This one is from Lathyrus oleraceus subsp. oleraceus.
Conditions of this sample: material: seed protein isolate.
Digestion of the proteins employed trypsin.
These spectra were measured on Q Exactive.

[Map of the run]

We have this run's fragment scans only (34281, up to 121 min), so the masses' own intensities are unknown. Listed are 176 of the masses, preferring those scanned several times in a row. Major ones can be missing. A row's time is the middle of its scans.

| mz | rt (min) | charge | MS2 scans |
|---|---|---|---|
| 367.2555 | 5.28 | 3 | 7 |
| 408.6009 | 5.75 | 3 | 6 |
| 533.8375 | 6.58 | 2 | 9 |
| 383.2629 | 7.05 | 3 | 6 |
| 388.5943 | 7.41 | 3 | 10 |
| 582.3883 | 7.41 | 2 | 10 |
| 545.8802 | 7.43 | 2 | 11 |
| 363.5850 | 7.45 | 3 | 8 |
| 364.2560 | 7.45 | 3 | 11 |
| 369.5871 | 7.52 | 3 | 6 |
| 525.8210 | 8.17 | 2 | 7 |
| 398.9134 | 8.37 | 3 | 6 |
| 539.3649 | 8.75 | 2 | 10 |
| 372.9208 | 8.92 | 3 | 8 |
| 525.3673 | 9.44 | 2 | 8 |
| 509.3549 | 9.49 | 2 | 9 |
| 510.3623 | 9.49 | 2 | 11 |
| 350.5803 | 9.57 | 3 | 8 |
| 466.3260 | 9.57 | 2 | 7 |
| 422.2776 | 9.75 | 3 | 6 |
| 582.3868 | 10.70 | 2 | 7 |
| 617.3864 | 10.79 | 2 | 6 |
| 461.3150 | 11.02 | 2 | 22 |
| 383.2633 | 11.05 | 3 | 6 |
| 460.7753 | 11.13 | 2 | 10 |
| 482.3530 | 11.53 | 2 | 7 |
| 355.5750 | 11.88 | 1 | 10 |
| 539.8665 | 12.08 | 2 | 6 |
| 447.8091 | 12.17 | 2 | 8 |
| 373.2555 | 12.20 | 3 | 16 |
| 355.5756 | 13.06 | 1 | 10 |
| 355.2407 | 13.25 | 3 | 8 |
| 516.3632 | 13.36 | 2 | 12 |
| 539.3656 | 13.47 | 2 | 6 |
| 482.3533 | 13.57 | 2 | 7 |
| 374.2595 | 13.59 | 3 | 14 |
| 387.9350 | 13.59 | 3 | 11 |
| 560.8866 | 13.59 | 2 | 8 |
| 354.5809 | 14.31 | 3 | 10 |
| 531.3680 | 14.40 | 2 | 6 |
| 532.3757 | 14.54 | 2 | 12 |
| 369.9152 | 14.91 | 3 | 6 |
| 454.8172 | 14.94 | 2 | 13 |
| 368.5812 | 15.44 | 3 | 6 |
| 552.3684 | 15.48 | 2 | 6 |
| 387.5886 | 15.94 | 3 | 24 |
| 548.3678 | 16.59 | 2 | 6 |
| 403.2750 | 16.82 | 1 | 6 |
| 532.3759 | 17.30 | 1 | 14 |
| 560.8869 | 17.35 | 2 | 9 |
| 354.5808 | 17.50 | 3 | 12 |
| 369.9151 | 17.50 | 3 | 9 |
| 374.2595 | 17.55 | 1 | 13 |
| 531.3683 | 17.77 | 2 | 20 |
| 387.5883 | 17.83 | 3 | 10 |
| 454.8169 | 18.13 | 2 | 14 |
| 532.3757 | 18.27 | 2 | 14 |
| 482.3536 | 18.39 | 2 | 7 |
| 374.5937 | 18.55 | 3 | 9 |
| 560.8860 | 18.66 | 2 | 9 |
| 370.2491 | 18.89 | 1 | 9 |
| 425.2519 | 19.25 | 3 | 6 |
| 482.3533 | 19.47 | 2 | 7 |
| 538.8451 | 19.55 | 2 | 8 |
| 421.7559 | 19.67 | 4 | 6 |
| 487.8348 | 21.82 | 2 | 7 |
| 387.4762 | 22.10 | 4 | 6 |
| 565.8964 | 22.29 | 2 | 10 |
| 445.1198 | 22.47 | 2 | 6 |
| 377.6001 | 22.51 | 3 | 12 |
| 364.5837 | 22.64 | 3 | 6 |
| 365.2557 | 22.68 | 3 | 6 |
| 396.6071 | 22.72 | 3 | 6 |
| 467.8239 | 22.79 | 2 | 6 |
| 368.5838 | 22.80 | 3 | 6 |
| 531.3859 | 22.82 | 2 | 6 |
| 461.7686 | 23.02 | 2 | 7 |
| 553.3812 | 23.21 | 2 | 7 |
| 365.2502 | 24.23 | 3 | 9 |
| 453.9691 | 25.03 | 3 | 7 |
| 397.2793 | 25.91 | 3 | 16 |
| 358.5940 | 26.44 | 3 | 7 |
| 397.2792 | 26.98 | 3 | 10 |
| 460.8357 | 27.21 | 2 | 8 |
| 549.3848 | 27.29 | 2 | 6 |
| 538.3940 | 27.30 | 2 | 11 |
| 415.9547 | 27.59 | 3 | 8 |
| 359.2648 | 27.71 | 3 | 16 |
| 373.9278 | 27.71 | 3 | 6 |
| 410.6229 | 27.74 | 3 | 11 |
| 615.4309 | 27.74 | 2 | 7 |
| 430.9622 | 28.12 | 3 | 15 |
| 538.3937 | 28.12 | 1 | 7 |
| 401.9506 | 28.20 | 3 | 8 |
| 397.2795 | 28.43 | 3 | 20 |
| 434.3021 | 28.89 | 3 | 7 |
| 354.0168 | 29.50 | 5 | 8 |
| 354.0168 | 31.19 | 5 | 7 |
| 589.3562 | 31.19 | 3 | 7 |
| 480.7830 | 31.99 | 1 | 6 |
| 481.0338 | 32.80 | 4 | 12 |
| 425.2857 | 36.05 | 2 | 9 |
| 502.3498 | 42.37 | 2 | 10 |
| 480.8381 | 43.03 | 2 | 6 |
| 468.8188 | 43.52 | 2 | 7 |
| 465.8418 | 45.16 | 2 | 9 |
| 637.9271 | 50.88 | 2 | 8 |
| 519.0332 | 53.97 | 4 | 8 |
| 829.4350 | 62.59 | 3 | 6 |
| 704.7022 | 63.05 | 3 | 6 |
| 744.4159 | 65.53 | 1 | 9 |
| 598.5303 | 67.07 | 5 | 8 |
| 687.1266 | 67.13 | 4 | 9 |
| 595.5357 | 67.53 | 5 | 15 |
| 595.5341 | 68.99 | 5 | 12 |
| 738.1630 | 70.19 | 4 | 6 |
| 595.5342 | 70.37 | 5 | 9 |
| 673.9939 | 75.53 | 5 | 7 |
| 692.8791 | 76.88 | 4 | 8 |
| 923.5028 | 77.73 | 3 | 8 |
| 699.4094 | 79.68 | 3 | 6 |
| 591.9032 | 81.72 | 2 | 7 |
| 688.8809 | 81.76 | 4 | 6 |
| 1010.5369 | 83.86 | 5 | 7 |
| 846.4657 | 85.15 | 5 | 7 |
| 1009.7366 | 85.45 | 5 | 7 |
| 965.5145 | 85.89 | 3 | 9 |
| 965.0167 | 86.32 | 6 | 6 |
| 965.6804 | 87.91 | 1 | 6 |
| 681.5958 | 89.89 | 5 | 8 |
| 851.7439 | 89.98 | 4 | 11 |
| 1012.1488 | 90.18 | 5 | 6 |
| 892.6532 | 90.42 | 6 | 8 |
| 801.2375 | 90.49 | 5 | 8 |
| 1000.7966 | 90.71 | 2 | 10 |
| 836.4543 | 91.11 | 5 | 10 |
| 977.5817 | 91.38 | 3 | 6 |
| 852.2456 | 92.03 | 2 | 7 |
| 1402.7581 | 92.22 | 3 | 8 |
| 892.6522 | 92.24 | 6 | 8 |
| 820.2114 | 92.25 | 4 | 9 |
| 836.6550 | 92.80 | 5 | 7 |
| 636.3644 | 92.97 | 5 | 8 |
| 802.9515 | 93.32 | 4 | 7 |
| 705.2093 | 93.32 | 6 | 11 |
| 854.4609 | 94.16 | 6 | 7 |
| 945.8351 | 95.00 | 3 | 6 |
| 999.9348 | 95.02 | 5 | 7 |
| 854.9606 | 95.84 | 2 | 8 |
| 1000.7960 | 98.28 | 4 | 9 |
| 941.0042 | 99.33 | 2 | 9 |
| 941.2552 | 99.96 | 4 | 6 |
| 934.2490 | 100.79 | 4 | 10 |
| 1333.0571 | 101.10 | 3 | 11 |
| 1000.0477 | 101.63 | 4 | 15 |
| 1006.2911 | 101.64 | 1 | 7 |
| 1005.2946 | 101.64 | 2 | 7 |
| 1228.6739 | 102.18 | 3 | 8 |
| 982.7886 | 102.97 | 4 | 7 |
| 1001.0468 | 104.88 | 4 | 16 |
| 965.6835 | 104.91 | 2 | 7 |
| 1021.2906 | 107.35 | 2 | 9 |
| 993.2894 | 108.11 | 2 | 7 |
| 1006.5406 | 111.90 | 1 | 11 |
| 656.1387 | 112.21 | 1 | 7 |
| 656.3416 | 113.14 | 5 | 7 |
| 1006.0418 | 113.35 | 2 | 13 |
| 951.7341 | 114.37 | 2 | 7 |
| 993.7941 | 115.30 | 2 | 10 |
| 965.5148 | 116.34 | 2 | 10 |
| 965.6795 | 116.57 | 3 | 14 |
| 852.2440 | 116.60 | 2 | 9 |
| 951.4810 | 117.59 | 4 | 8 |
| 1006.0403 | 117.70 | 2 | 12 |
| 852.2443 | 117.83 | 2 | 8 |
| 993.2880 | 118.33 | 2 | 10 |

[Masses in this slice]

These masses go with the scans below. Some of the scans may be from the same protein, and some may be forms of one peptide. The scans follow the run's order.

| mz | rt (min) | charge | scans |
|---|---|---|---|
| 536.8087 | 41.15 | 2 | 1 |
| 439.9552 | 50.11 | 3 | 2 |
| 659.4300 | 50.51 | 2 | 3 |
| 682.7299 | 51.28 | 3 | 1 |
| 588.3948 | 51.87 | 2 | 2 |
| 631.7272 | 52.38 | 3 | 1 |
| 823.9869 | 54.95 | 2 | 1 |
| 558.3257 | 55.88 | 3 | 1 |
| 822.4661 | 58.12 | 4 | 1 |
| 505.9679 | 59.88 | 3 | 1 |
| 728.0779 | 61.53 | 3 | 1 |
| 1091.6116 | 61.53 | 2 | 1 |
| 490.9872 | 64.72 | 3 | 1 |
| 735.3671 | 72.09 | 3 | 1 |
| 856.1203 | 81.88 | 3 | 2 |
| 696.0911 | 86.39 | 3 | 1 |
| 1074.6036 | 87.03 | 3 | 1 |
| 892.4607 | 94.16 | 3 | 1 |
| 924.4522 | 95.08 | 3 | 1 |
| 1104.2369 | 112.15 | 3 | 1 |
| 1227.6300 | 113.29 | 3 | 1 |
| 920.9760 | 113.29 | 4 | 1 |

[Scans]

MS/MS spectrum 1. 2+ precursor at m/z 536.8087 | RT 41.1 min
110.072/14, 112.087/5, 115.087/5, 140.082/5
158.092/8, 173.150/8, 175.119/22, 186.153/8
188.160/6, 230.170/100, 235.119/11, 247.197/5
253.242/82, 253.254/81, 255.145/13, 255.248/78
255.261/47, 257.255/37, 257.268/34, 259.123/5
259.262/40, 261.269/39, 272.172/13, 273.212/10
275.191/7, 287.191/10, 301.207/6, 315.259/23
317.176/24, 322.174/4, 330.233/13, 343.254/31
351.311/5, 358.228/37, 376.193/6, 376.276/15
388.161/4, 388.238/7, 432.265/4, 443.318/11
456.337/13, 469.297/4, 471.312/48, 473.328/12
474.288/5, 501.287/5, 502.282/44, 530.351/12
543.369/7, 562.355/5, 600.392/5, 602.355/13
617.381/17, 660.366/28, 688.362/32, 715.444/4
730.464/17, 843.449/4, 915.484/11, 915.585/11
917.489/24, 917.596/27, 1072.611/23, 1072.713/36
Sequences that fit:
- [TMT6plex]-ASNWIPR 0.90
From: Eukaryotic translation initiation factor isoform 4G-1 (KIW84_040287, A0A9D4X4U4)
Assigned peaks:
230.17  cleaved tag
502.28  b_3+
688.36  b_4+
660.37  a_4+
1072.61  precursor+
175.12  y_1+
255.15  y_2-NH3+
272.17  y_2+
273.21  a_1+
158.09  y_1-NH3+
388.24  b_2+
301.21  b_1+
112.09  R-NH3 immonium
474.29  a_3+

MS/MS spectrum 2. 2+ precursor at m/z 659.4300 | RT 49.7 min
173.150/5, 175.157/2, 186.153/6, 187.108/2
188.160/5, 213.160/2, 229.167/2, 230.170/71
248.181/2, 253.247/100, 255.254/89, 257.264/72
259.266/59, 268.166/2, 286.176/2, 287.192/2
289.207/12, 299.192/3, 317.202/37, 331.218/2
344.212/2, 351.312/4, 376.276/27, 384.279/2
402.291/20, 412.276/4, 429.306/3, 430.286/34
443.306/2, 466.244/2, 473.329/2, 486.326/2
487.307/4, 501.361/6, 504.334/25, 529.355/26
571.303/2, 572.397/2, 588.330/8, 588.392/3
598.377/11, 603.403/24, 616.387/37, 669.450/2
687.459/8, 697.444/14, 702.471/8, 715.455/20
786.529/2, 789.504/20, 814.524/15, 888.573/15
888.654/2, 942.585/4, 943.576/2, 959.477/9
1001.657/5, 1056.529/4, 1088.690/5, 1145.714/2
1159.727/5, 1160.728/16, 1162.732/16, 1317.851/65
Sequences that fit:
- [TMT6plex]-SIVSVVQK[TMT6plex] 0.99
From: Co-chaperone protein p23 (KIW84_030986, A0A9D4XR91)
Assigned peaks:
230.17  cleaved tag
1317.85  precursor+
616.39  b_4+
317.20  b_1+
430.29  b_2+
376.28  y_1+
529.36  b_3+
504.33  y_2+
603.40  y_3+
715.46  b_5+
789.50  y_5+
402.29  a_2+
814.52  b_6+
888.57  y_6+
697.44  b_5-H2O+
289.21  a_1+
598.38  b_4-H2O+
687.46  a_5+
702.47  y_4+
501.36  a_3+
1001.66  y_7+
487.31  y_2-NH3+
412.28  b_2-H2O+
942.59  b_7+
588.39  a_4+
486.33  y_2-H2O+
268.17  internal VSV-H2O
786.53  a_6+
286.18  internal VSV

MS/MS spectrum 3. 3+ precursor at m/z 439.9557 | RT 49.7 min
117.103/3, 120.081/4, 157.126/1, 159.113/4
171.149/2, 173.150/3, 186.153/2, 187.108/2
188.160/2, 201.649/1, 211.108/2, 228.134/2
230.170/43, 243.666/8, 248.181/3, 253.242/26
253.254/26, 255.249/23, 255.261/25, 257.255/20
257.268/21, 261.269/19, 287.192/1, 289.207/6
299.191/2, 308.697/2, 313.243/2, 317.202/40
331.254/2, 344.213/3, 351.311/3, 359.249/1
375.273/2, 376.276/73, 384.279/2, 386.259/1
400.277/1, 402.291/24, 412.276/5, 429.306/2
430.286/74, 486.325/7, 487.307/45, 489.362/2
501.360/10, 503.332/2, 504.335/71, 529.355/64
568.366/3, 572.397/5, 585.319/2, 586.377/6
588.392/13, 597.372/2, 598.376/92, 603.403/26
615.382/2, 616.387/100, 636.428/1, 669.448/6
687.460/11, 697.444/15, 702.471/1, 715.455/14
Same neutral mass as scan 2, at another charge and at about the same time. The peaks in common include that scan's b_2+, b_3+, b_4+, b_5+, y_1+, y_2+, y_3+ and y_4+.
Sequences that fit:
- [TMT6plex]-SIVSVVQK[TMT6plex] 0.99
From: Co-chaperone protein p23 (KIW84_030986, A0A9D4XR91)
Assigned peaks:
616.39  b_4+
598.38  b_4-H2O+
430.29  b_2+
376.28  y_1+
504.34  y_2+
529.36  b_3+
487.31  y_2-NH3+
230.17  cleaved tag
317.20  b_1+
603.40  y_3+
402.29  a_2+
697.44  b_5-H2O+
715.46  b_5+
588.39  a_4+
687.46  a_5+
501.36  a_3+
486.33  y_2-H2O+
289.21  a_1+
586.38  y_3-NH3+
412.28  b_2-H2O+
159.11  internal VS-CO
187.11  internal VS
228.13  internal VQ
359.25  y_1-NH3+
702.47  y_4+

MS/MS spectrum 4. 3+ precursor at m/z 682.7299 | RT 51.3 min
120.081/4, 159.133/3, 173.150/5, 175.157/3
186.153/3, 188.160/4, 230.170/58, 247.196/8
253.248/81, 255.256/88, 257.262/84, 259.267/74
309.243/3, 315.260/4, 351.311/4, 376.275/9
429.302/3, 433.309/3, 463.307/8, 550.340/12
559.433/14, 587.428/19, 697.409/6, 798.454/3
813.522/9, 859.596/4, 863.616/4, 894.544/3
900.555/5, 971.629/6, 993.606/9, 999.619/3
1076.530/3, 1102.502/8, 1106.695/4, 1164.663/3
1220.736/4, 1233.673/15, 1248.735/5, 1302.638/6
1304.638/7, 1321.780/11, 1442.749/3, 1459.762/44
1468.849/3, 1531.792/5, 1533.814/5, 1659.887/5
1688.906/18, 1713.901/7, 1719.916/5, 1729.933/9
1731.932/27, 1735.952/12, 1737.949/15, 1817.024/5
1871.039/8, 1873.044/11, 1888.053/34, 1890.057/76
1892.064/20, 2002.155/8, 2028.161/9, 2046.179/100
Sequences that fit: no peptide assigned

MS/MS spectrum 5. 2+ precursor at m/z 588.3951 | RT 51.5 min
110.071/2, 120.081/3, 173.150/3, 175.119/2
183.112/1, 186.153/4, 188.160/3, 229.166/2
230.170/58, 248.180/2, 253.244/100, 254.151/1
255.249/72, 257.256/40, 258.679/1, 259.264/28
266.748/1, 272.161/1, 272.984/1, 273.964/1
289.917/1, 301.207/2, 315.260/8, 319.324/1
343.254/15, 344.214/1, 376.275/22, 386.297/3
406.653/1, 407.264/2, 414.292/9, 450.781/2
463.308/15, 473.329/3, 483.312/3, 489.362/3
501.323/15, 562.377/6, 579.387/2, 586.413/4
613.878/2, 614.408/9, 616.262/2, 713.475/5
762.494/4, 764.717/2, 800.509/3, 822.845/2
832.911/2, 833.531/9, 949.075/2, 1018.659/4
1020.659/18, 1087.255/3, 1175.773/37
Sequences that fit:
- [TMT6plex]-LASIVSK[TMT6plex] 0.99
From: Sieve element occlusion (KIW84_063245, A0A9D4W9K0)
Assigned peaks:
230.17  cleaved tag
1175.77  precursor+
376.28  y_1+
463.31  y_2+
343.25  b_1+
501.32  b_3+
833.53  y_6+
614.41  b_4+
414.29  b_2+
315.26  a_1+
562.38  y_3+
713.48  b_5+
762.49  y_5+
586.41  a_4+
473.33  a_3+
386.30  a_2+
800.51  b_6+
483.31  b_3-H2O+
579.39  precursor-H2O++
254.15  internal ASI-H2O
272.16  internal ASI

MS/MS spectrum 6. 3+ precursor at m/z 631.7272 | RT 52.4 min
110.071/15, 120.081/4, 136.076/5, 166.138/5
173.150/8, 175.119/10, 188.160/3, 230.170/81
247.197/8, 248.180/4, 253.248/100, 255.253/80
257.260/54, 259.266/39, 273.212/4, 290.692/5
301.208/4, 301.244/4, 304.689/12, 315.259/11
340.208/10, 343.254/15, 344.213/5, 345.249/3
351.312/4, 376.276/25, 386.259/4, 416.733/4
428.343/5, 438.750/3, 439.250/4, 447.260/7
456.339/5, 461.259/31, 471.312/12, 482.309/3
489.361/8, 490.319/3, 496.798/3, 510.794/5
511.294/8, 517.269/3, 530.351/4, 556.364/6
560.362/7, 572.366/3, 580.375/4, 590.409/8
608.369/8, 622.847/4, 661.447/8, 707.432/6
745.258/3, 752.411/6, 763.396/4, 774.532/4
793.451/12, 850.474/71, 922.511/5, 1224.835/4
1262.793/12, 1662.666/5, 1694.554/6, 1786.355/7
Sequences that fit:
- [TMT6plex]-LQHANGAVVLATIK[TMT6plex] 0.99
From: Beta-adaptin-like protein (KIW84_050802, A0A9D4WKR5)
Assigned peaks:
230.17  cleaved tag
850.47  b_6+
461.26  b_7++
376.28  y_1+
110.07  H immonium
343.25  b_1+
793.45  b_5+
304.69  b_3++
471.31  b_2+
315.26  a_1+
340.21  b_4++
489.36  y_2+
661.45  y_4+
590.41  y_3+
608.37  b_3+
510.79  b_8++
416.73  b_6-H2O++
580.38  a_3+
774.53  y_5+

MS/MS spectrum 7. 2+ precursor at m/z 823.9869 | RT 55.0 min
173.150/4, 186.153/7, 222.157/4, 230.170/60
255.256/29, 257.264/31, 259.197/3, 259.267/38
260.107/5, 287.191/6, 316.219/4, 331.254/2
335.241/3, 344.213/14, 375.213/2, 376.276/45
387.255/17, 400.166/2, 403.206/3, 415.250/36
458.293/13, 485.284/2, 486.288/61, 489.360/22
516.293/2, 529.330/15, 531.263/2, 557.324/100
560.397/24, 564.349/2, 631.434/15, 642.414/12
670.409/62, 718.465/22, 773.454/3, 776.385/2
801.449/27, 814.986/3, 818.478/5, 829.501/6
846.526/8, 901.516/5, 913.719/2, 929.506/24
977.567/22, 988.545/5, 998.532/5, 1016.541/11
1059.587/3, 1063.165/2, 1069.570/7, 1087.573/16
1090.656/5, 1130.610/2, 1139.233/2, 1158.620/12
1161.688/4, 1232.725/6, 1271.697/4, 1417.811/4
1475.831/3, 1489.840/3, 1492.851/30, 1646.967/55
Sequences that fit:
- [TMT6plex]-GGAAAIMQSAALK[TMT6plex] 0.99
From: SMP domain-containing protein (KIW84_063984, A0A9D5A5J4)
Assigned peaks:
557.32  b_5+
670.41  b_6+
486.29  b_4+
230.17  cleaved tag
1646.97  precursor+
376.28  y_1+
415.25  b_3+
801.45  b_7+
929.51  b_8+
560.40  y_3+
489.36  y_2+
977.57  y_7+
718.47  y_5+
387.26  a_3+
1087.57  b_10+
631.43  y_4+
529.33  a_5+
344.21  b_2+
458.29  a_4+
1158.62  b_11+
642.41  a_6+
1016.54  b_9+
846.53  y_6+
1069.57  b_10-H2O+
287.19  b_1+
1232.73  y_10+
829.50  y_6-NH3+
998.53  b_9-H2O+
901.52  a_8+
988.55  a_9+
1090.66  y_8+
260.11  internal MQ
316.22  a_2+
1271.70  b_12+
1161.69  y_9+
773.45  a_7+
1059.59  a_10+
259.20  a_1+
814.99  precursor-H2O++

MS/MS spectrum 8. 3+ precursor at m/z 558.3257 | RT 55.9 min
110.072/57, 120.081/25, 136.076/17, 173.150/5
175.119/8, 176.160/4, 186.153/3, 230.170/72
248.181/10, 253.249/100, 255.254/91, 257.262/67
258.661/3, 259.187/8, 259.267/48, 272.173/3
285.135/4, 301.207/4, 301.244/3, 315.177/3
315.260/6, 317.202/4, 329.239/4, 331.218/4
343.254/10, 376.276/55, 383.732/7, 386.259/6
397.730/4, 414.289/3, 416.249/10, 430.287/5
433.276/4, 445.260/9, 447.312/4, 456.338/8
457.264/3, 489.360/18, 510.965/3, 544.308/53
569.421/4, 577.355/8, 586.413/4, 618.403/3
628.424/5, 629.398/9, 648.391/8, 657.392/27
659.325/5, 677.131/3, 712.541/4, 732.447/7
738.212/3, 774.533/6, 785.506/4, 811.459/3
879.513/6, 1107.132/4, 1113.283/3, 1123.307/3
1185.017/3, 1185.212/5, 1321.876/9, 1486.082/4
Sequences that fit:
- [TMT6plex]-WQLHFNEIK[TMT6plex] 0.99
From: Thioredoxin h (Q8GUR8)
Assigned peaks:
230.17  cleaved tag
110.07  H immonium
376.28  y_1+
544.31  b_2+
657.39  b_3+
120.08  F immonium
489.36  y_2+
416.25  b_1+
629.40  a_3+
732.45  y_4+
879.51  y_5+
397.73  b_4++
618.40  y_3+

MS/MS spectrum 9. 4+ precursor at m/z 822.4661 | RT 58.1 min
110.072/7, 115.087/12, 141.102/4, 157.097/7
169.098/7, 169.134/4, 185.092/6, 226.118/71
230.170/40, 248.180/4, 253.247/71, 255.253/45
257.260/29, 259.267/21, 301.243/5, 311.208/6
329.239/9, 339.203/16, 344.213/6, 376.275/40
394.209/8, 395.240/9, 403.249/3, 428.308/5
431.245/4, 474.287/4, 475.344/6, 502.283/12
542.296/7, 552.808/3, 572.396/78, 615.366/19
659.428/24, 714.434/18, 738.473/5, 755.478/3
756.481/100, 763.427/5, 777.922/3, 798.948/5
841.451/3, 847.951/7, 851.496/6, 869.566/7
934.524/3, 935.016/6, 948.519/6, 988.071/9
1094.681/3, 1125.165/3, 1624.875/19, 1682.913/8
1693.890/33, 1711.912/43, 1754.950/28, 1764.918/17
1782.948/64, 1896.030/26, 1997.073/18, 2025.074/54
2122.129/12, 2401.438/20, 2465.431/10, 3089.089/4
Sequences that fit:
- [TMT6plex]-NSALVHGGRPTSFASALEPAPQIPSPVK[TMT6plex] 0.99
From: Eukaryotic translation initiation factor isoform 4G-1 (KIW84_040287, A0A9D4X4U4)
Assigned peaks:
756.48  y_5+
572.40  y_3+
226.12  internal PQ
1782.95  b_16+
2025.07  b_18+
1711.91  b_15+
376.28  y_1+
230.17  cleaved tag
1693.89  b_15-H2O+
1754.95  a_16+
1896.03  b_17+
659.43  y_4+
615.37  b_4+
1624.88  b_14+
714.43  b_5+
1997.07  a_18+
339.20  internal PQI
502.28  b_3+
2122.13  b_19+
394.21  internal PAPQ
847.95  b_15-NH3++
110.07  H immonium
869.57  y_6+
169.10  internal PA
542.30  b_14+++
157.10  internal PS-CO
851.50  b_6+
475.34  y_2+
344.21  b_1+
948.52  b_17++
185.09  internal PS
738.47  y_5-H2O+
431.25  b_2+
141.10  internal PA-CO
474.29  a_3+
403.25  a_2+
552.81  b_9-NH3++
1094.68  y_8+

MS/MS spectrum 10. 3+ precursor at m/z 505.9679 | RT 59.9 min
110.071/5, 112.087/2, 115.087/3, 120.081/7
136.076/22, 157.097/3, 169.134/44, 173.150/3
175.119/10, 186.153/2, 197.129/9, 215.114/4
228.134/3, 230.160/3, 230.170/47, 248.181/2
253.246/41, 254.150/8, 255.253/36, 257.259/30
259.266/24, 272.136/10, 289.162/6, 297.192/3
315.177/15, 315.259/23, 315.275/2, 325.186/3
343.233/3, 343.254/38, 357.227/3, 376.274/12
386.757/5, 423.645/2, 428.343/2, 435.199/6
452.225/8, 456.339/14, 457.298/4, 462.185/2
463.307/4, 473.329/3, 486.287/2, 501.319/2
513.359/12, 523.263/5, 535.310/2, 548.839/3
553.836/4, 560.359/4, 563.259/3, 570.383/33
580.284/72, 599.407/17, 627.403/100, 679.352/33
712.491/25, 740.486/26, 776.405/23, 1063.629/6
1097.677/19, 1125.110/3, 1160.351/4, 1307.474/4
Sequences that fit:
- [TMT6plex]-IIGGGLPVGAYGGR 0.99
From: glutamate-1-semialdehyde 2,1-aminomutase (KIW84_050033, A0A9D4WIQ7)
Assigned peaks:
627.40  b_5+
580.28  y_6+
230.17  cleaved tag
169.13  internal PV-CO
343.25  b_1+
570.38  b_4+
679.35  y_7+
740.49  b_6+
712.49  a_6+
776.41  y_8+
315.26  a_1+
136.08  Y immonium
599.41  a_5+
456.34  b_2+
513.36  b_3+
175.12  y_1+
272.14  y_3-NH3+
197.13  internal PV
452.23  y_4+
254.15  internal PVG
435.20  y_4-NH3+
289.16  y_3+
523.26  y_5+
215.11  y_2-NH3+
157.10  internal VG
563.26  y_6-NH3+
228.13  internal IGG
325.19  internal GGLP
428.34  a_2+
112.09  R-NH3 immonium

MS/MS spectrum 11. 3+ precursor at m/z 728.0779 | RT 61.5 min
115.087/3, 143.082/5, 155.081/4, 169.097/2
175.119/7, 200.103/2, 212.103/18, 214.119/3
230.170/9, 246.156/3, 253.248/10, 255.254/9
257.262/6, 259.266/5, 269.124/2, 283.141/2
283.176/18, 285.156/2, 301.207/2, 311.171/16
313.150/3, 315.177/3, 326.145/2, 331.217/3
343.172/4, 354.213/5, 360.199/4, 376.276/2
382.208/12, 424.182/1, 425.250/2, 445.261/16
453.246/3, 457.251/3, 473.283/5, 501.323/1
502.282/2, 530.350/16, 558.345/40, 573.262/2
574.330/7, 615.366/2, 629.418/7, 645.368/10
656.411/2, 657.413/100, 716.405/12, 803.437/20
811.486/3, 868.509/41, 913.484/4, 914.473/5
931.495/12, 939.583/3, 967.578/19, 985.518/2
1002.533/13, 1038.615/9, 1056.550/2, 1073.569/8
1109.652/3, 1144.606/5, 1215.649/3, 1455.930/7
Sequences that fit:
- [TMT6plex]-TNIVPGGVAAAAQSAATLNAR 0.99
From: SMP domain-containing protein (KIW84_063984, A0A9D5A5J4)
Assigned peaks:
657.41  b_4+
868.51  b_7+
558.35  b_3+
803.44  y_8+
967.58  b_8+
212.10  internal PGG
445.26  b_2+
311.17  internal VPGG
530.35  a_3+
1002.53  y_10+
382.21  internal PGGVA
931.50  y_9+
716.41  y_7+
645.37  y_6+
1038.62  b_9+
230.17  cleaved tag
1073.57  y_11+
175.12  y_1+
574.33  y_5+
629.42  a_4+
914.47  y_9-NH3+
473.28  y_4+
143.08  internal AA
1144.61  y_12+
155.08  internal PG
360.20  y_3+
343.17  y_3-NH3+
913.48  y_9-H2O+
939.58  a_8+
214.12  internal GGV
1109.65  b_10+
453.25  internal PGGVAA
331.22  b_1+
811.49  b_6+
246.16  y_2+
115.09  internal AA-CO
1215.65  y_13+
457.25  y_9-H2O++
200.10  internal AQ
285.16  internal GGVA
1056.55  y_11-NH3+

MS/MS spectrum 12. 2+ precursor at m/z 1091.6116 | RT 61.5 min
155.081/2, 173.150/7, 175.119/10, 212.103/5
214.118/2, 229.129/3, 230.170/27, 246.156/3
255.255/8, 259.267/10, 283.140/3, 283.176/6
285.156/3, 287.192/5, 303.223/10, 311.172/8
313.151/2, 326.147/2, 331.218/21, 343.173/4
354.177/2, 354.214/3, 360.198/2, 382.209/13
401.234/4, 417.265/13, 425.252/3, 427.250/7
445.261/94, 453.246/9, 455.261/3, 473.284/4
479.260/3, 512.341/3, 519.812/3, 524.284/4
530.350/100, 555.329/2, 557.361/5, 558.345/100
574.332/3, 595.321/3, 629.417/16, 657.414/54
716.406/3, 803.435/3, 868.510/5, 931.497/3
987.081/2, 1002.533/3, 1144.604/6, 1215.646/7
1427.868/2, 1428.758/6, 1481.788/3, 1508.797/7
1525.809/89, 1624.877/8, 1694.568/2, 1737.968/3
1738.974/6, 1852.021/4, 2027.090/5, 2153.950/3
The same neutral mass as scan 11, at another charge and at about the same time. Shared peaks include that scan's y_4+, y_5+, y_7+, y_8+, y_9+, y_10+, y_12+ and y_13+.
Sequences that fit:
- [TMT6plex]-TNIVPGGVAAAAQSAATLNAR 0.99
From: SMP domain-containing protein (KIW84_063984, A0A9D5A5J4)
Assigned peaks:
558.35  b_3+
530.35  a_3+
445.26  b_2+
1525.81  y_17+
657.41  b_4+
230.17  cleaved tag
331.22  b_1+
629.42  a_4+
382.21  internal PGGVA
417.27  a_2+
303.22  a_1+
175.12  y_1+
453.25  internal PGGVAA
311.17  internal VPGG
1624.88  y_18+
1215.65  y_13+
427.25  b_2-H2O+
1428.76  y_16+
1144.60  y_12+
1738.97  y_19+ iso1
212.10  internal PGG
868.51  b_7+
343.17  y_3-NH3+
473.28  y_4+
1852.02  y_20+
1002.53  y_10+
246.16  y_2+
803.44  y_8+
716.41  y_7+
229.13  y_2-NH3+
1737.97  y_19+
931.50  y_9+
285.16  internal GGVA
574.33  y_5+
155.08  internal PG
214.12  internal GGV
360.20  y_3+

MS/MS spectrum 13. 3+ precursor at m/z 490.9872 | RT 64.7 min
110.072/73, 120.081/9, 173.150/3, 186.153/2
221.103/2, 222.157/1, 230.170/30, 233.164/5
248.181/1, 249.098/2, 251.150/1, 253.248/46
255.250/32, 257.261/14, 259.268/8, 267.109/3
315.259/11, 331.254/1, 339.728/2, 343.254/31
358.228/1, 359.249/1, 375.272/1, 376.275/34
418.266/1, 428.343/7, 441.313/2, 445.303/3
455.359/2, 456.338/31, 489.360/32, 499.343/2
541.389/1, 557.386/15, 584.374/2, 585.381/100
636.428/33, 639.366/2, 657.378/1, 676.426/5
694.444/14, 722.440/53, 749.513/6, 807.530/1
Sequences that fit:
- [TMT6plex]-LIEHLFLK[TMT6plex] 0.99
From: Eukaryotic translation initiation factor isoform 4G-1 (KIW84_040287, A0A9D4X4U4)
Assigned peaks:
585.38  b_3+
110.07  H immonium
722.44  b_4+
376.28  y_1+
636.43  y_3+
489.36  y_2+
343.25  b_1+
456.34  b_2+
230.17  cleaved tag
557.39  a_3+
694.44  a_4+
315.26  a_1+
120.08  F immonium
428.34  a_2+
749.51  y_4+
267.11  internal EH
249.10  internal EH-H2O
359.25  y_1-NH3+
251.15  internal HL
418.27  b_5++

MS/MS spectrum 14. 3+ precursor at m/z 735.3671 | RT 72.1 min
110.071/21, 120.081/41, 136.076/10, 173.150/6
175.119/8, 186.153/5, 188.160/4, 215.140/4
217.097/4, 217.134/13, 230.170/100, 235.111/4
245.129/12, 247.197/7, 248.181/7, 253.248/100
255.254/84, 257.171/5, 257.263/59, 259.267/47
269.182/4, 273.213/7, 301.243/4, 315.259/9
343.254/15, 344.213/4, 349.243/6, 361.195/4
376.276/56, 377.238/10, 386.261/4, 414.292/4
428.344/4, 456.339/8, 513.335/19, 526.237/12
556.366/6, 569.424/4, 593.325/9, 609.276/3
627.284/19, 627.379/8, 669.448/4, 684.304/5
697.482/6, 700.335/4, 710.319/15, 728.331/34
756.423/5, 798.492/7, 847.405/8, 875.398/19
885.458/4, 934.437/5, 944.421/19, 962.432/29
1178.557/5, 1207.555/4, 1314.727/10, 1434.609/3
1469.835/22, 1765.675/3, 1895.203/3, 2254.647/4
Sequences that fit:
- [+229.1629]-FC[+45.9877]TTFSPFLEENHK[+229.1629] 0.90
From: Glycolipid transfer protein 1 (KIW84_063634, A0A9D4WAK2)
Assigned peaks:
230.17  cleaved tag
376.28  y_1+
120.08  F immonium
728.33  b_4+
962.43  b_6+
110.07  H immonium
627.28  b_3+
875.40  b_5+
513.34  y_2+
944.42  b_6-H2O+
710.32  b_4-H2O+
526.24  b_2+
377.24  b_1+
627.38  y_3+
847.41  a_5+
349.24  a_1+
756.42  y_4+
934.44  a_6+
257.17  y_2++
885.46  y_5+
700.34  a_4+
609.28  b_3-H2O+

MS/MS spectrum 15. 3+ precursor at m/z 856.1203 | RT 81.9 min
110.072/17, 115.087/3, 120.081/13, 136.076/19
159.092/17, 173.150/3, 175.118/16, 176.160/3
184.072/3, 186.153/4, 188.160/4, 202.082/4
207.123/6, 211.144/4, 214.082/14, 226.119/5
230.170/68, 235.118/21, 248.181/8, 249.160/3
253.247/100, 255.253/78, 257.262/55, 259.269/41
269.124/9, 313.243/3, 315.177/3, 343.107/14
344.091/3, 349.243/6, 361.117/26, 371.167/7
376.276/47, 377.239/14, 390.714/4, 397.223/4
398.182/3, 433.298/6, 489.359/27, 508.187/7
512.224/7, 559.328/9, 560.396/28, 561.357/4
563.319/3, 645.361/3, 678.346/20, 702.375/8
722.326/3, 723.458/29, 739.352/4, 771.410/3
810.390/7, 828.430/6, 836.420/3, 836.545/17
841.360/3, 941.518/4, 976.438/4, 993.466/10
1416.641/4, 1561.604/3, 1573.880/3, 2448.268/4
Sequences that fit:
- [TMT6plex]-FWDWELGNETK[TMT6plex]PIWMR 0.75
From: Histidine kinase/HSP90-like ATPase domain-containing protein (KIW84_022757, A0A9D4YFN9), if the peptide is right
Assigned peaks:
230.17  cleaved tag
678.35  b_3+
159.09  W immonium
175.12  y_1+
377.24  b_1+
120.08  F immonium
993.47  b_5+
702.38  y_5+
349.24  a_1+
563.32  b_2+
1573.88  y_11+
645.36  y_8++

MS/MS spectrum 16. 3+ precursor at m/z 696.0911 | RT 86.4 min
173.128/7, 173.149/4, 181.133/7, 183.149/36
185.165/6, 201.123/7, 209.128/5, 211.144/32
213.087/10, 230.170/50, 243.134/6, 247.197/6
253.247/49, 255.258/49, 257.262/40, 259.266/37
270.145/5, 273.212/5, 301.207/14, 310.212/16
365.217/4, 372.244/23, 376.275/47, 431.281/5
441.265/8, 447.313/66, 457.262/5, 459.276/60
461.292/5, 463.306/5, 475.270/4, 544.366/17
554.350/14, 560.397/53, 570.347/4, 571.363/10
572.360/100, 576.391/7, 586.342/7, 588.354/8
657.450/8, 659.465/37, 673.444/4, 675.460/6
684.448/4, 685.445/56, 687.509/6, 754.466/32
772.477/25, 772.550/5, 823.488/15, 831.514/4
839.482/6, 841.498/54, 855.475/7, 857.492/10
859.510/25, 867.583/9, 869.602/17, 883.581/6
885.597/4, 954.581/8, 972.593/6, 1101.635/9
Sequences that fit:
- [TMT6plex]-GVDIK[TMT6plex]ATNGDLPAK[TMT6plex] 0.65
From: Uncharacterized protein (KIW84_074098, A0A9D4VSV0), if the peptide is right
Assigned peaks:
572.36  b_7++
447.31  y_2+
685.45  internal VDIK[TMT6plex]
230.17  cleaved tag
376.28  y_1+
754.47  y_5-H2O+
772.48  y_5+
544.37  y_3+
657.45  y_4+

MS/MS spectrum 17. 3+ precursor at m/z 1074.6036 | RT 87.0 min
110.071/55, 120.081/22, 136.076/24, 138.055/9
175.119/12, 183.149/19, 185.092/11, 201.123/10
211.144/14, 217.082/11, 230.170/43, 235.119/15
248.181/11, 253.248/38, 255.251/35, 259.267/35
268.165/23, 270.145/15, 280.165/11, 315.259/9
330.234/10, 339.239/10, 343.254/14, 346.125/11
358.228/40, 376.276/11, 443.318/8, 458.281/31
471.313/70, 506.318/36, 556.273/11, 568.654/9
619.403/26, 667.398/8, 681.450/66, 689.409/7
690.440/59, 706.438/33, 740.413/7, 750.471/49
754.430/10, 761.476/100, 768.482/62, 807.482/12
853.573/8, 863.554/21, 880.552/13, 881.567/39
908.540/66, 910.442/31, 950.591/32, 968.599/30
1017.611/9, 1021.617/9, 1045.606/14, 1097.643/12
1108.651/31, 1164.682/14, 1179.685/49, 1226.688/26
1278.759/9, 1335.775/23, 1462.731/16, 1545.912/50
Sequences that fit:
- [TMT6plex]-QLPISLSEEYSLSPLGVASLTTPHALLR 0.99
From: Beta-adaptin-like protein (KIW84_050802, A0A9D4WKR5)
Assigned peaks:
471.31  b_2+
681.45  b_4+
908.54  y_8+
768.48  b_5+
110.07  H immonium
1545.91  y_15+
1179.69  y_11+
750.47  b_5-H2O+
230.17  cleaved tag
358.23  b_1+
881.57  b_6+
706.44  y_6+
950.59  b_7-H2O+
1108.65  y_10+
968.60  b_7+
1226.69  b_9+
136.08  Y immonium
268.17  internal PLG
1335.78  y_13+
863.55  b_6-H2O+
183.15  internal LP-CO
235.12  internal PH
211.14  internal LP
807.48  y_7+
175.12  y_1+
1097.64  b_8+
346.13  internal SEE
217.08  internal SE
185.09  internal SP
201.12  internal IS
330.23  a_1+
1021.62  y_9+
1278.76  y_12+
853.57  a_6+
443.32  a_2+
689.41  y_6-NH3+
Further peaks fit a co-eluting peptide: [TMT6plex]-LYIAAFHMPPSSGSAPVNLEPFFESAGR (3+, m/z 1074.55): b_2+ 506.32, b_3+ 619.40, b_4+ 690.44, b_5+ 761.48, y_8+ 910.44, b_7+ 1045.61, y_13+ 1462.73

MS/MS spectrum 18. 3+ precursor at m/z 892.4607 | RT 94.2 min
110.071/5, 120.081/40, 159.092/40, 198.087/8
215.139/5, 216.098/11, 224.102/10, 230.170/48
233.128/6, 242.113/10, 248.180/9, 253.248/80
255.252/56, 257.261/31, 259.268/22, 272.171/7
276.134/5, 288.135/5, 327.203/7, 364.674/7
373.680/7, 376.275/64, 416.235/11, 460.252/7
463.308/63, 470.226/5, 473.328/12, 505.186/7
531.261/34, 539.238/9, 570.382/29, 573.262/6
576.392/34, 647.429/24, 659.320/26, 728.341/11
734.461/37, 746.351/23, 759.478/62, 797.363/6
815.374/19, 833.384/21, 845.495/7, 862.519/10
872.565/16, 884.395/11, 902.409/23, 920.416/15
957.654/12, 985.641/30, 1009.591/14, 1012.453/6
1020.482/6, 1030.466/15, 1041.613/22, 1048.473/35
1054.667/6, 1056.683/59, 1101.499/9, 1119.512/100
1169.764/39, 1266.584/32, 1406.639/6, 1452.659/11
Sequences that fit:
- [TMT6plex]-ADDQSSSQAFWTLFQSALSK[TMT6plex] 0.99
From: Beta-adaptin-like protein (KIW84_050802, A0A9D4WKR5)
Assigned peaks:
1119.51  b_9+
376.28  y_1+
463.31  y_2+
230.17  cleaved tag
120.08  F immonium
159.09  W immonium
734.46  y_5+
1048.47  b_8+
576.39  y_3+
531.26  b_3+
1266.58  b_10+
659.32  b_4+
647.43  y_4+
902.41  b_7-H2O+
746.35  b_5+
833.38  b_6+
815.37  b_6-H2O+
1030.47  b_8-H2O+
920.42  b_7+
1009.59  y_7+
1452.66  b_11+
216.10  internal QS
728.34  b_5-H2O+
416.24  b_2+
862.52  y_6+
1101.50  b_9-H2O+
198.09  internal QS-H2O
845.50  y_6-NH3+
1020.48  a_8+
215.14  internal TL
276.13  internal FQ
288.14  internal WT

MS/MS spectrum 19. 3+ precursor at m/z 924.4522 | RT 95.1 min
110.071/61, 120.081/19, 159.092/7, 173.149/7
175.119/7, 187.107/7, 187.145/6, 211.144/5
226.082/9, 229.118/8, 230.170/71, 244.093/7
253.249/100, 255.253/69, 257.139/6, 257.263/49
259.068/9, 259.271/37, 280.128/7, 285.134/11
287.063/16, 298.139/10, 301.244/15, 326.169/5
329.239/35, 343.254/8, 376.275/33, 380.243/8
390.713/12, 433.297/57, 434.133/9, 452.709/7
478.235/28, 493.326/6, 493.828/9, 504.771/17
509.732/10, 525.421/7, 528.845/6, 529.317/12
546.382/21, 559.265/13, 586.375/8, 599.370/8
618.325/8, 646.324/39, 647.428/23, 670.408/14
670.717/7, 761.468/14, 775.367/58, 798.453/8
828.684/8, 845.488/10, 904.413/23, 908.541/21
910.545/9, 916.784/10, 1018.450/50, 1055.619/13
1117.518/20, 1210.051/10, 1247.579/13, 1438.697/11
Sequences that fit:
- [+229.1629]-VC[+45.9877]PAEENVEAIC[+45.9877]HFFNTIGK[+229.1629] 0.90
From: Eukaryotic translation initiation factor isoform 4G-1 (KIW84_040287, A0A9D4X4U4)
Assigned peaks:
230.17  cleaved tag
110.07  H immonium
775.37  b_5+
433.30  y_2+
1018.45  b_7+
646.32  b_4+
329.24  b_1+
376.28  y_1+
478.24  b_2+
647.43  y_4+
904.41  b_6+
908.54  y_6+
546.38  y_3+
1117.52  b_8+
120.08  F immonium
287.06  internal C[+45.9877]H
301.24  a_1+
761.47  y_5+
1055.62  y_7+
285.13  internal HF
298.14  internal PAE
226.08  internal EN-H2O
434.13  internal C[+45.9877]HF
259.07  internal C[+45.9877]H-CO
229.12  internal VE
244.09  internal EN
280.13  internal PAE-H2O
257.14  internal HF-CO

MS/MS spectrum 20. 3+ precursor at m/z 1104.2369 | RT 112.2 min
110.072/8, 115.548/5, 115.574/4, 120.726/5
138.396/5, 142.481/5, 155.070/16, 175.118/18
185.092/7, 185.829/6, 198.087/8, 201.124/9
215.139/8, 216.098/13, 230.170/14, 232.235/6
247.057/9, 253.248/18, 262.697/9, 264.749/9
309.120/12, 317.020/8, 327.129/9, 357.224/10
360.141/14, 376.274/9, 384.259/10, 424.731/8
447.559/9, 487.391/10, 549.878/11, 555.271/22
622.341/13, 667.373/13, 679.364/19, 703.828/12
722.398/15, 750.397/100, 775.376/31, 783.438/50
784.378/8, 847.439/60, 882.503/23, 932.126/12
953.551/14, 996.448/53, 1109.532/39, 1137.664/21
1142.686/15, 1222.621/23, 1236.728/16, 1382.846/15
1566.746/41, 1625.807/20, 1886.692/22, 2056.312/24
Sequences that fit:
- [+229.1629]-GTSFGAPC[+45.9877]LLENTLAEMVIAAVPSIEM[+15.9949]VR 0.90
From: glutamate-1-semialdehyde 2,1-aminomutase (KIW84_050033, A0A9D4WIQ7)
Assigned peaks:
750.40  b_6+
996.45  b_8+
783.44  y_7-CH4SO+
1566.75  b_13+
1109.53  b_9+
882.50  y_8-CH4SO+
1222.62  b_10+
1137.66  y_11-CH4SO+
679.36  b_5+
175.12  y_1+
1236.73  y_12-CH4SO+
722.40  a_6+
360.14  internal PC[+45.9877]L
230.17  cleaved tag
622.34  b_4+
357.22  y_3-CH4SO+

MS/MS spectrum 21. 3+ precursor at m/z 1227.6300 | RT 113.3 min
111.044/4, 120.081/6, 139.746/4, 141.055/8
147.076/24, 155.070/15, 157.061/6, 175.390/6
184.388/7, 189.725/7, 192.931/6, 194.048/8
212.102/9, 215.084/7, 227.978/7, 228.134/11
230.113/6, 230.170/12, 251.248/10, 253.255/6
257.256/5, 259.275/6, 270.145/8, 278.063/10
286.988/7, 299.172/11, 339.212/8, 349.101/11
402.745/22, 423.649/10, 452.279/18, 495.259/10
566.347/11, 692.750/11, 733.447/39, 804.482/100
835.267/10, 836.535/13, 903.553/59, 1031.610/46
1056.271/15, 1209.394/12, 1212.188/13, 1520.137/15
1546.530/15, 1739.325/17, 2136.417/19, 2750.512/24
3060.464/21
Sequences that fit:
- [+229.1629]-AIFTAAVQVISSSSGQAVLDAQASDIEAC[+45.9877]QALLQ 0.60
From: Eukaryotic translation initiation factor isoform 4G-1 (KIW84_040287, A0A9D4X4U4), if the peptide is right
Assigned peaks:
804.48  b_6+
903.55  b_7+
1031.61  b_8+
733.45  b_5+
147.08  y_1+
230.17  cleaved tag
299.17  internal AVQ
349.10  internal AC[+45.9877]Q
120.08  F immonium

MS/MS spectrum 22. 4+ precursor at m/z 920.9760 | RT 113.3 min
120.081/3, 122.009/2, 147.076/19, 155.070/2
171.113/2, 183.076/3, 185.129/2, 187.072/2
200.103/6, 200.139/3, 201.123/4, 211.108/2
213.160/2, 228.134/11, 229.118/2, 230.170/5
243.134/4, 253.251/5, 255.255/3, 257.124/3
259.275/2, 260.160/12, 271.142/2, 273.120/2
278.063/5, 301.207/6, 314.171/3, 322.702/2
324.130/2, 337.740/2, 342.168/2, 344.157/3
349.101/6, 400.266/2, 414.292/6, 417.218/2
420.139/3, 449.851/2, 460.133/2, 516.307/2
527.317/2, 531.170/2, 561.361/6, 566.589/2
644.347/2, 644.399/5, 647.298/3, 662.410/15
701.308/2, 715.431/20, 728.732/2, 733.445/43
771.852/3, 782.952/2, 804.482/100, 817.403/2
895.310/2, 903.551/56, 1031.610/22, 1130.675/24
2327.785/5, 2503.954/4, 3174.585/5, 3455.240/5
Sequences that fit:
- [+229.1629]-AIFTAAVQVISSSSGQAVLDAQASDIEAC[+45.9877]QALLQ 0.90
From: Eukaryotic translation initiation factor isoform 4G-1 (KIW84_040287, A0A9D4X4U4)
Assigned peaks:
804.48  b_6+
903.55  b_7+
733.45  b_5+
1130.68  b_9+
1031.61  b_8+
715.43  b_5-H2O+
147.08  y_1+
662.41  b_4+
260.16  y_2+
228.13  internal VQ
200.10  internal QA
414.29  b_2+
349.10  internal AC[+45.9877]Q
561.36  b_3+
301.21  b_1+
644.40  b_4-H2O+
278.06  internal C[+45.9877]Q
230.17  cleaved tag
201.12  internal IS
243.13  y_2-NH3+
344.16  internal SGQA
200.14  internal VQ-CO
120.08  F immonium
257.12  internal GQA
420.14  internal AC[+45.9877]QA
314.17  internal IEA
229.12  internal LD
213.16  internal VI
187.07  internal DA
185.13  internal AL
273.12  internal SGQ
171.11  internal AV
271.14  internal AQA

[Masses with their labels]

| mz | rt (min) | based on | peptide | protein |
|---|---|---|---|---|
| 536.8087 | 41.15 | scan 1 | [TMT6plex]-ASNWIPR | Eukaryotic translation initiation factor isoform 4G-1 (A0A9D4X4U4) |
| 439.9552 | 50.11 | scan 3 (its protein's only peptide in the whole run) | [TMT6plex]-SIVSVVQK[TMT6plex] | Co-chaperone protein p23 (A0A9D4XR91) (rests on one peptide) |
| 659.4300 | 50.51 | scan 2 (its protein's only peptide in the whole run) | [TMT6plex]-SIVSVVQK[TMT6plex] | Co-chaperone protein p23 (A0A9D4XR91) (rests on one peptide) |
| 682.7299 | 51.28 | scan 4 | not assigned | - |
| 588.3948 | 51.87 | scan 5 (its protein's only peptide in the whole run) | [TMT6plex]-LASIVSK[TMT6plex] | Sieve element occlusion (A0A9D4W9K0) (rests on one peptide) |
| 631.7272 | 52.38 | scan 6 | [TMT6plex]-LQHANGAVVLATIK[TMT6plex] | Beta-adaptin-like protein (A0A9D4WKR5) |
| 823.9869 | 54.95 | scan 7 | [TMT6plex]-GGAAAIMQSAALK[TMT6plex] | SMP domain-containing protein (A0A9D5A5J4) |
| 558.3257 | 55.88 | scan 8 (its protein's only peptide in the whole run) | [TMT6plex]-WQLHFNEIK[TMT6plex] | Thioredoxin h (Q8GUR8) (rests on one peptide) |
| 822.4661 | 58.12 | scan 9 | [TMT6plex]-NSALVHGGRPTSFASALEPAPQIPSPVK[TMT6plex] | Eukaryotic translation initiation factor isoform 4G-1 (A0A9D4X4U4) |
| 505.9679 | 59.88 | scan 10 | [TMT6plex]-IIGGGLPVGAYGGR | glutamate-1-semialdehyde 2,1-aminomutase (A0A9D4WIQ7) |
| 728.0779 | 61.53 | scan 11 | [TMT6plex]-TNIVPGGVAAAAQSAATLNAR | SMP domain-containing protein (A0A9D5A5J4) |
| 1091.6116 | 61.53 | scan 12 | [TMT6plex]-TNIVPGGVAAAAQSAATLNAR | SMP domain-containing protein (A0A9D5A5J4) |
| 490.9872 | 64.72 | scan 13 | [TMT6plex]-LIEHLFLK[TMT6plex] | Eukaryotic translation initiation factor isoform 4G-1 (A0A9D4X4U4) |
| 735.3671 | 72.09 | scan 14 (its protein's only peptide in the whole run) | [+229.1629]-FC[+45.9877]TTFSPFLEENHK[+229.1629] | Glycolipid transfer protein 1 (A0A9D4WAK2) (rests on one peptide) |
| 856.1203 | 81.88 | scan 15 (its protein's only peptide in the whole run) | [TMT6plex]-FWDWELGNETK[TMT6plex]PIWMR (uncertain) | Histidine kinase/HSP90-like ATPase domain-containing protein (A0A9D4YFN9), if the peptide is right (rests on one peptide) |
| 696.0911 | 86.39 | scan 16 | [TMT6plex]-GVDIK[TMT6plex]ATNGDLPAK[TMT6plex] (uncertain) | Uncharacterized protein (A0A9D4VSV0), if the peptide is right |
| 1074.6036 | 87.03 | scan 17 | [TMT6plex]-QLPISLSEEYSLSPLGVASLTTPHALLR | Beta-adaptin-like protein (A0A9D4WKR5) |
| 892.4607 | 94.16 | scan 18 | [TMT6plex]-ADDQSSSQAFWTLFQSALSK[TMT6plex] | Beta-adaptin-like protein (A0A9D4WKR5) |
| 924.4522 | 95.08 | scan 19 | [+229.1629]-VC[+45.9877]PAEENVEAIC[+45.9877]HFFNTIGK[+229.1629] | Eukaryotic translation initiation factor isoform 4G-1 (A0A9D4X4U4) |
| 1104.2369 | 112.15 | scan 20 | [+229.1629]-GTSFGAPC[+45.9877]LLENTLAEMVIAAVPSIEM[+15.9949]VR | glutamate-1-semialdehyde 2,1-aminomutase (A0A9D4WIQ7) |
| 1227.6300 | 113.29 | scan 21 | [+229.1629]-AIFTAAVQVISSSSGQAVLDAQASDIEAC[+45.9877]QALLQ (uncertain) | Eukaryotic translation initiation factor isoform 4G-1 (A0A9D4X4U4), if the peptide is right |
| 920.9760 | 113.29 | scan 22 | [+229.1629]-AIFTAAVQVISSSSGQAVLDAQASDIEAC[+45.9877]QALLQ | Eukaryotic translation initiation factor isoform 4G-1 (A0A9D4X4U4) |

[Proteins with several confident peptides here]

- Scans 1, 9, 13, 19 and 22: 5 peptides of Eukaryotic translation initiation factor isoform 4G-1 (KIW84_040287, A0A9D4X4U4). These scans cover residues 363-382, 426-432, 559-586, 666-673 and 739-772 of its 772 residues. Scan 21 may belong here too.
- Scans 6, 17 and 18: 3 peptides of Beta-adaptin-like protein (KIW84_050802, A0A9D4WKR5). These scans cover residues 279-292, 751-778 and 831-850 of its 854 residues.
- Scans 7, 11 and 12: 2 peptides of SMP domain-containing protein (KIW84_063984, A0A9D5A5J4). These scans cover residues 51-63 and 176-196 of its 265 residues.
- Scans 10 and 20: 2 peptides of glutamate-1-semialdehyde 2,1-aminomutase (KIW84_050033, A0A9D4WIQ7). These scans cover residues 132-160 and 316-329 of its 475 residues.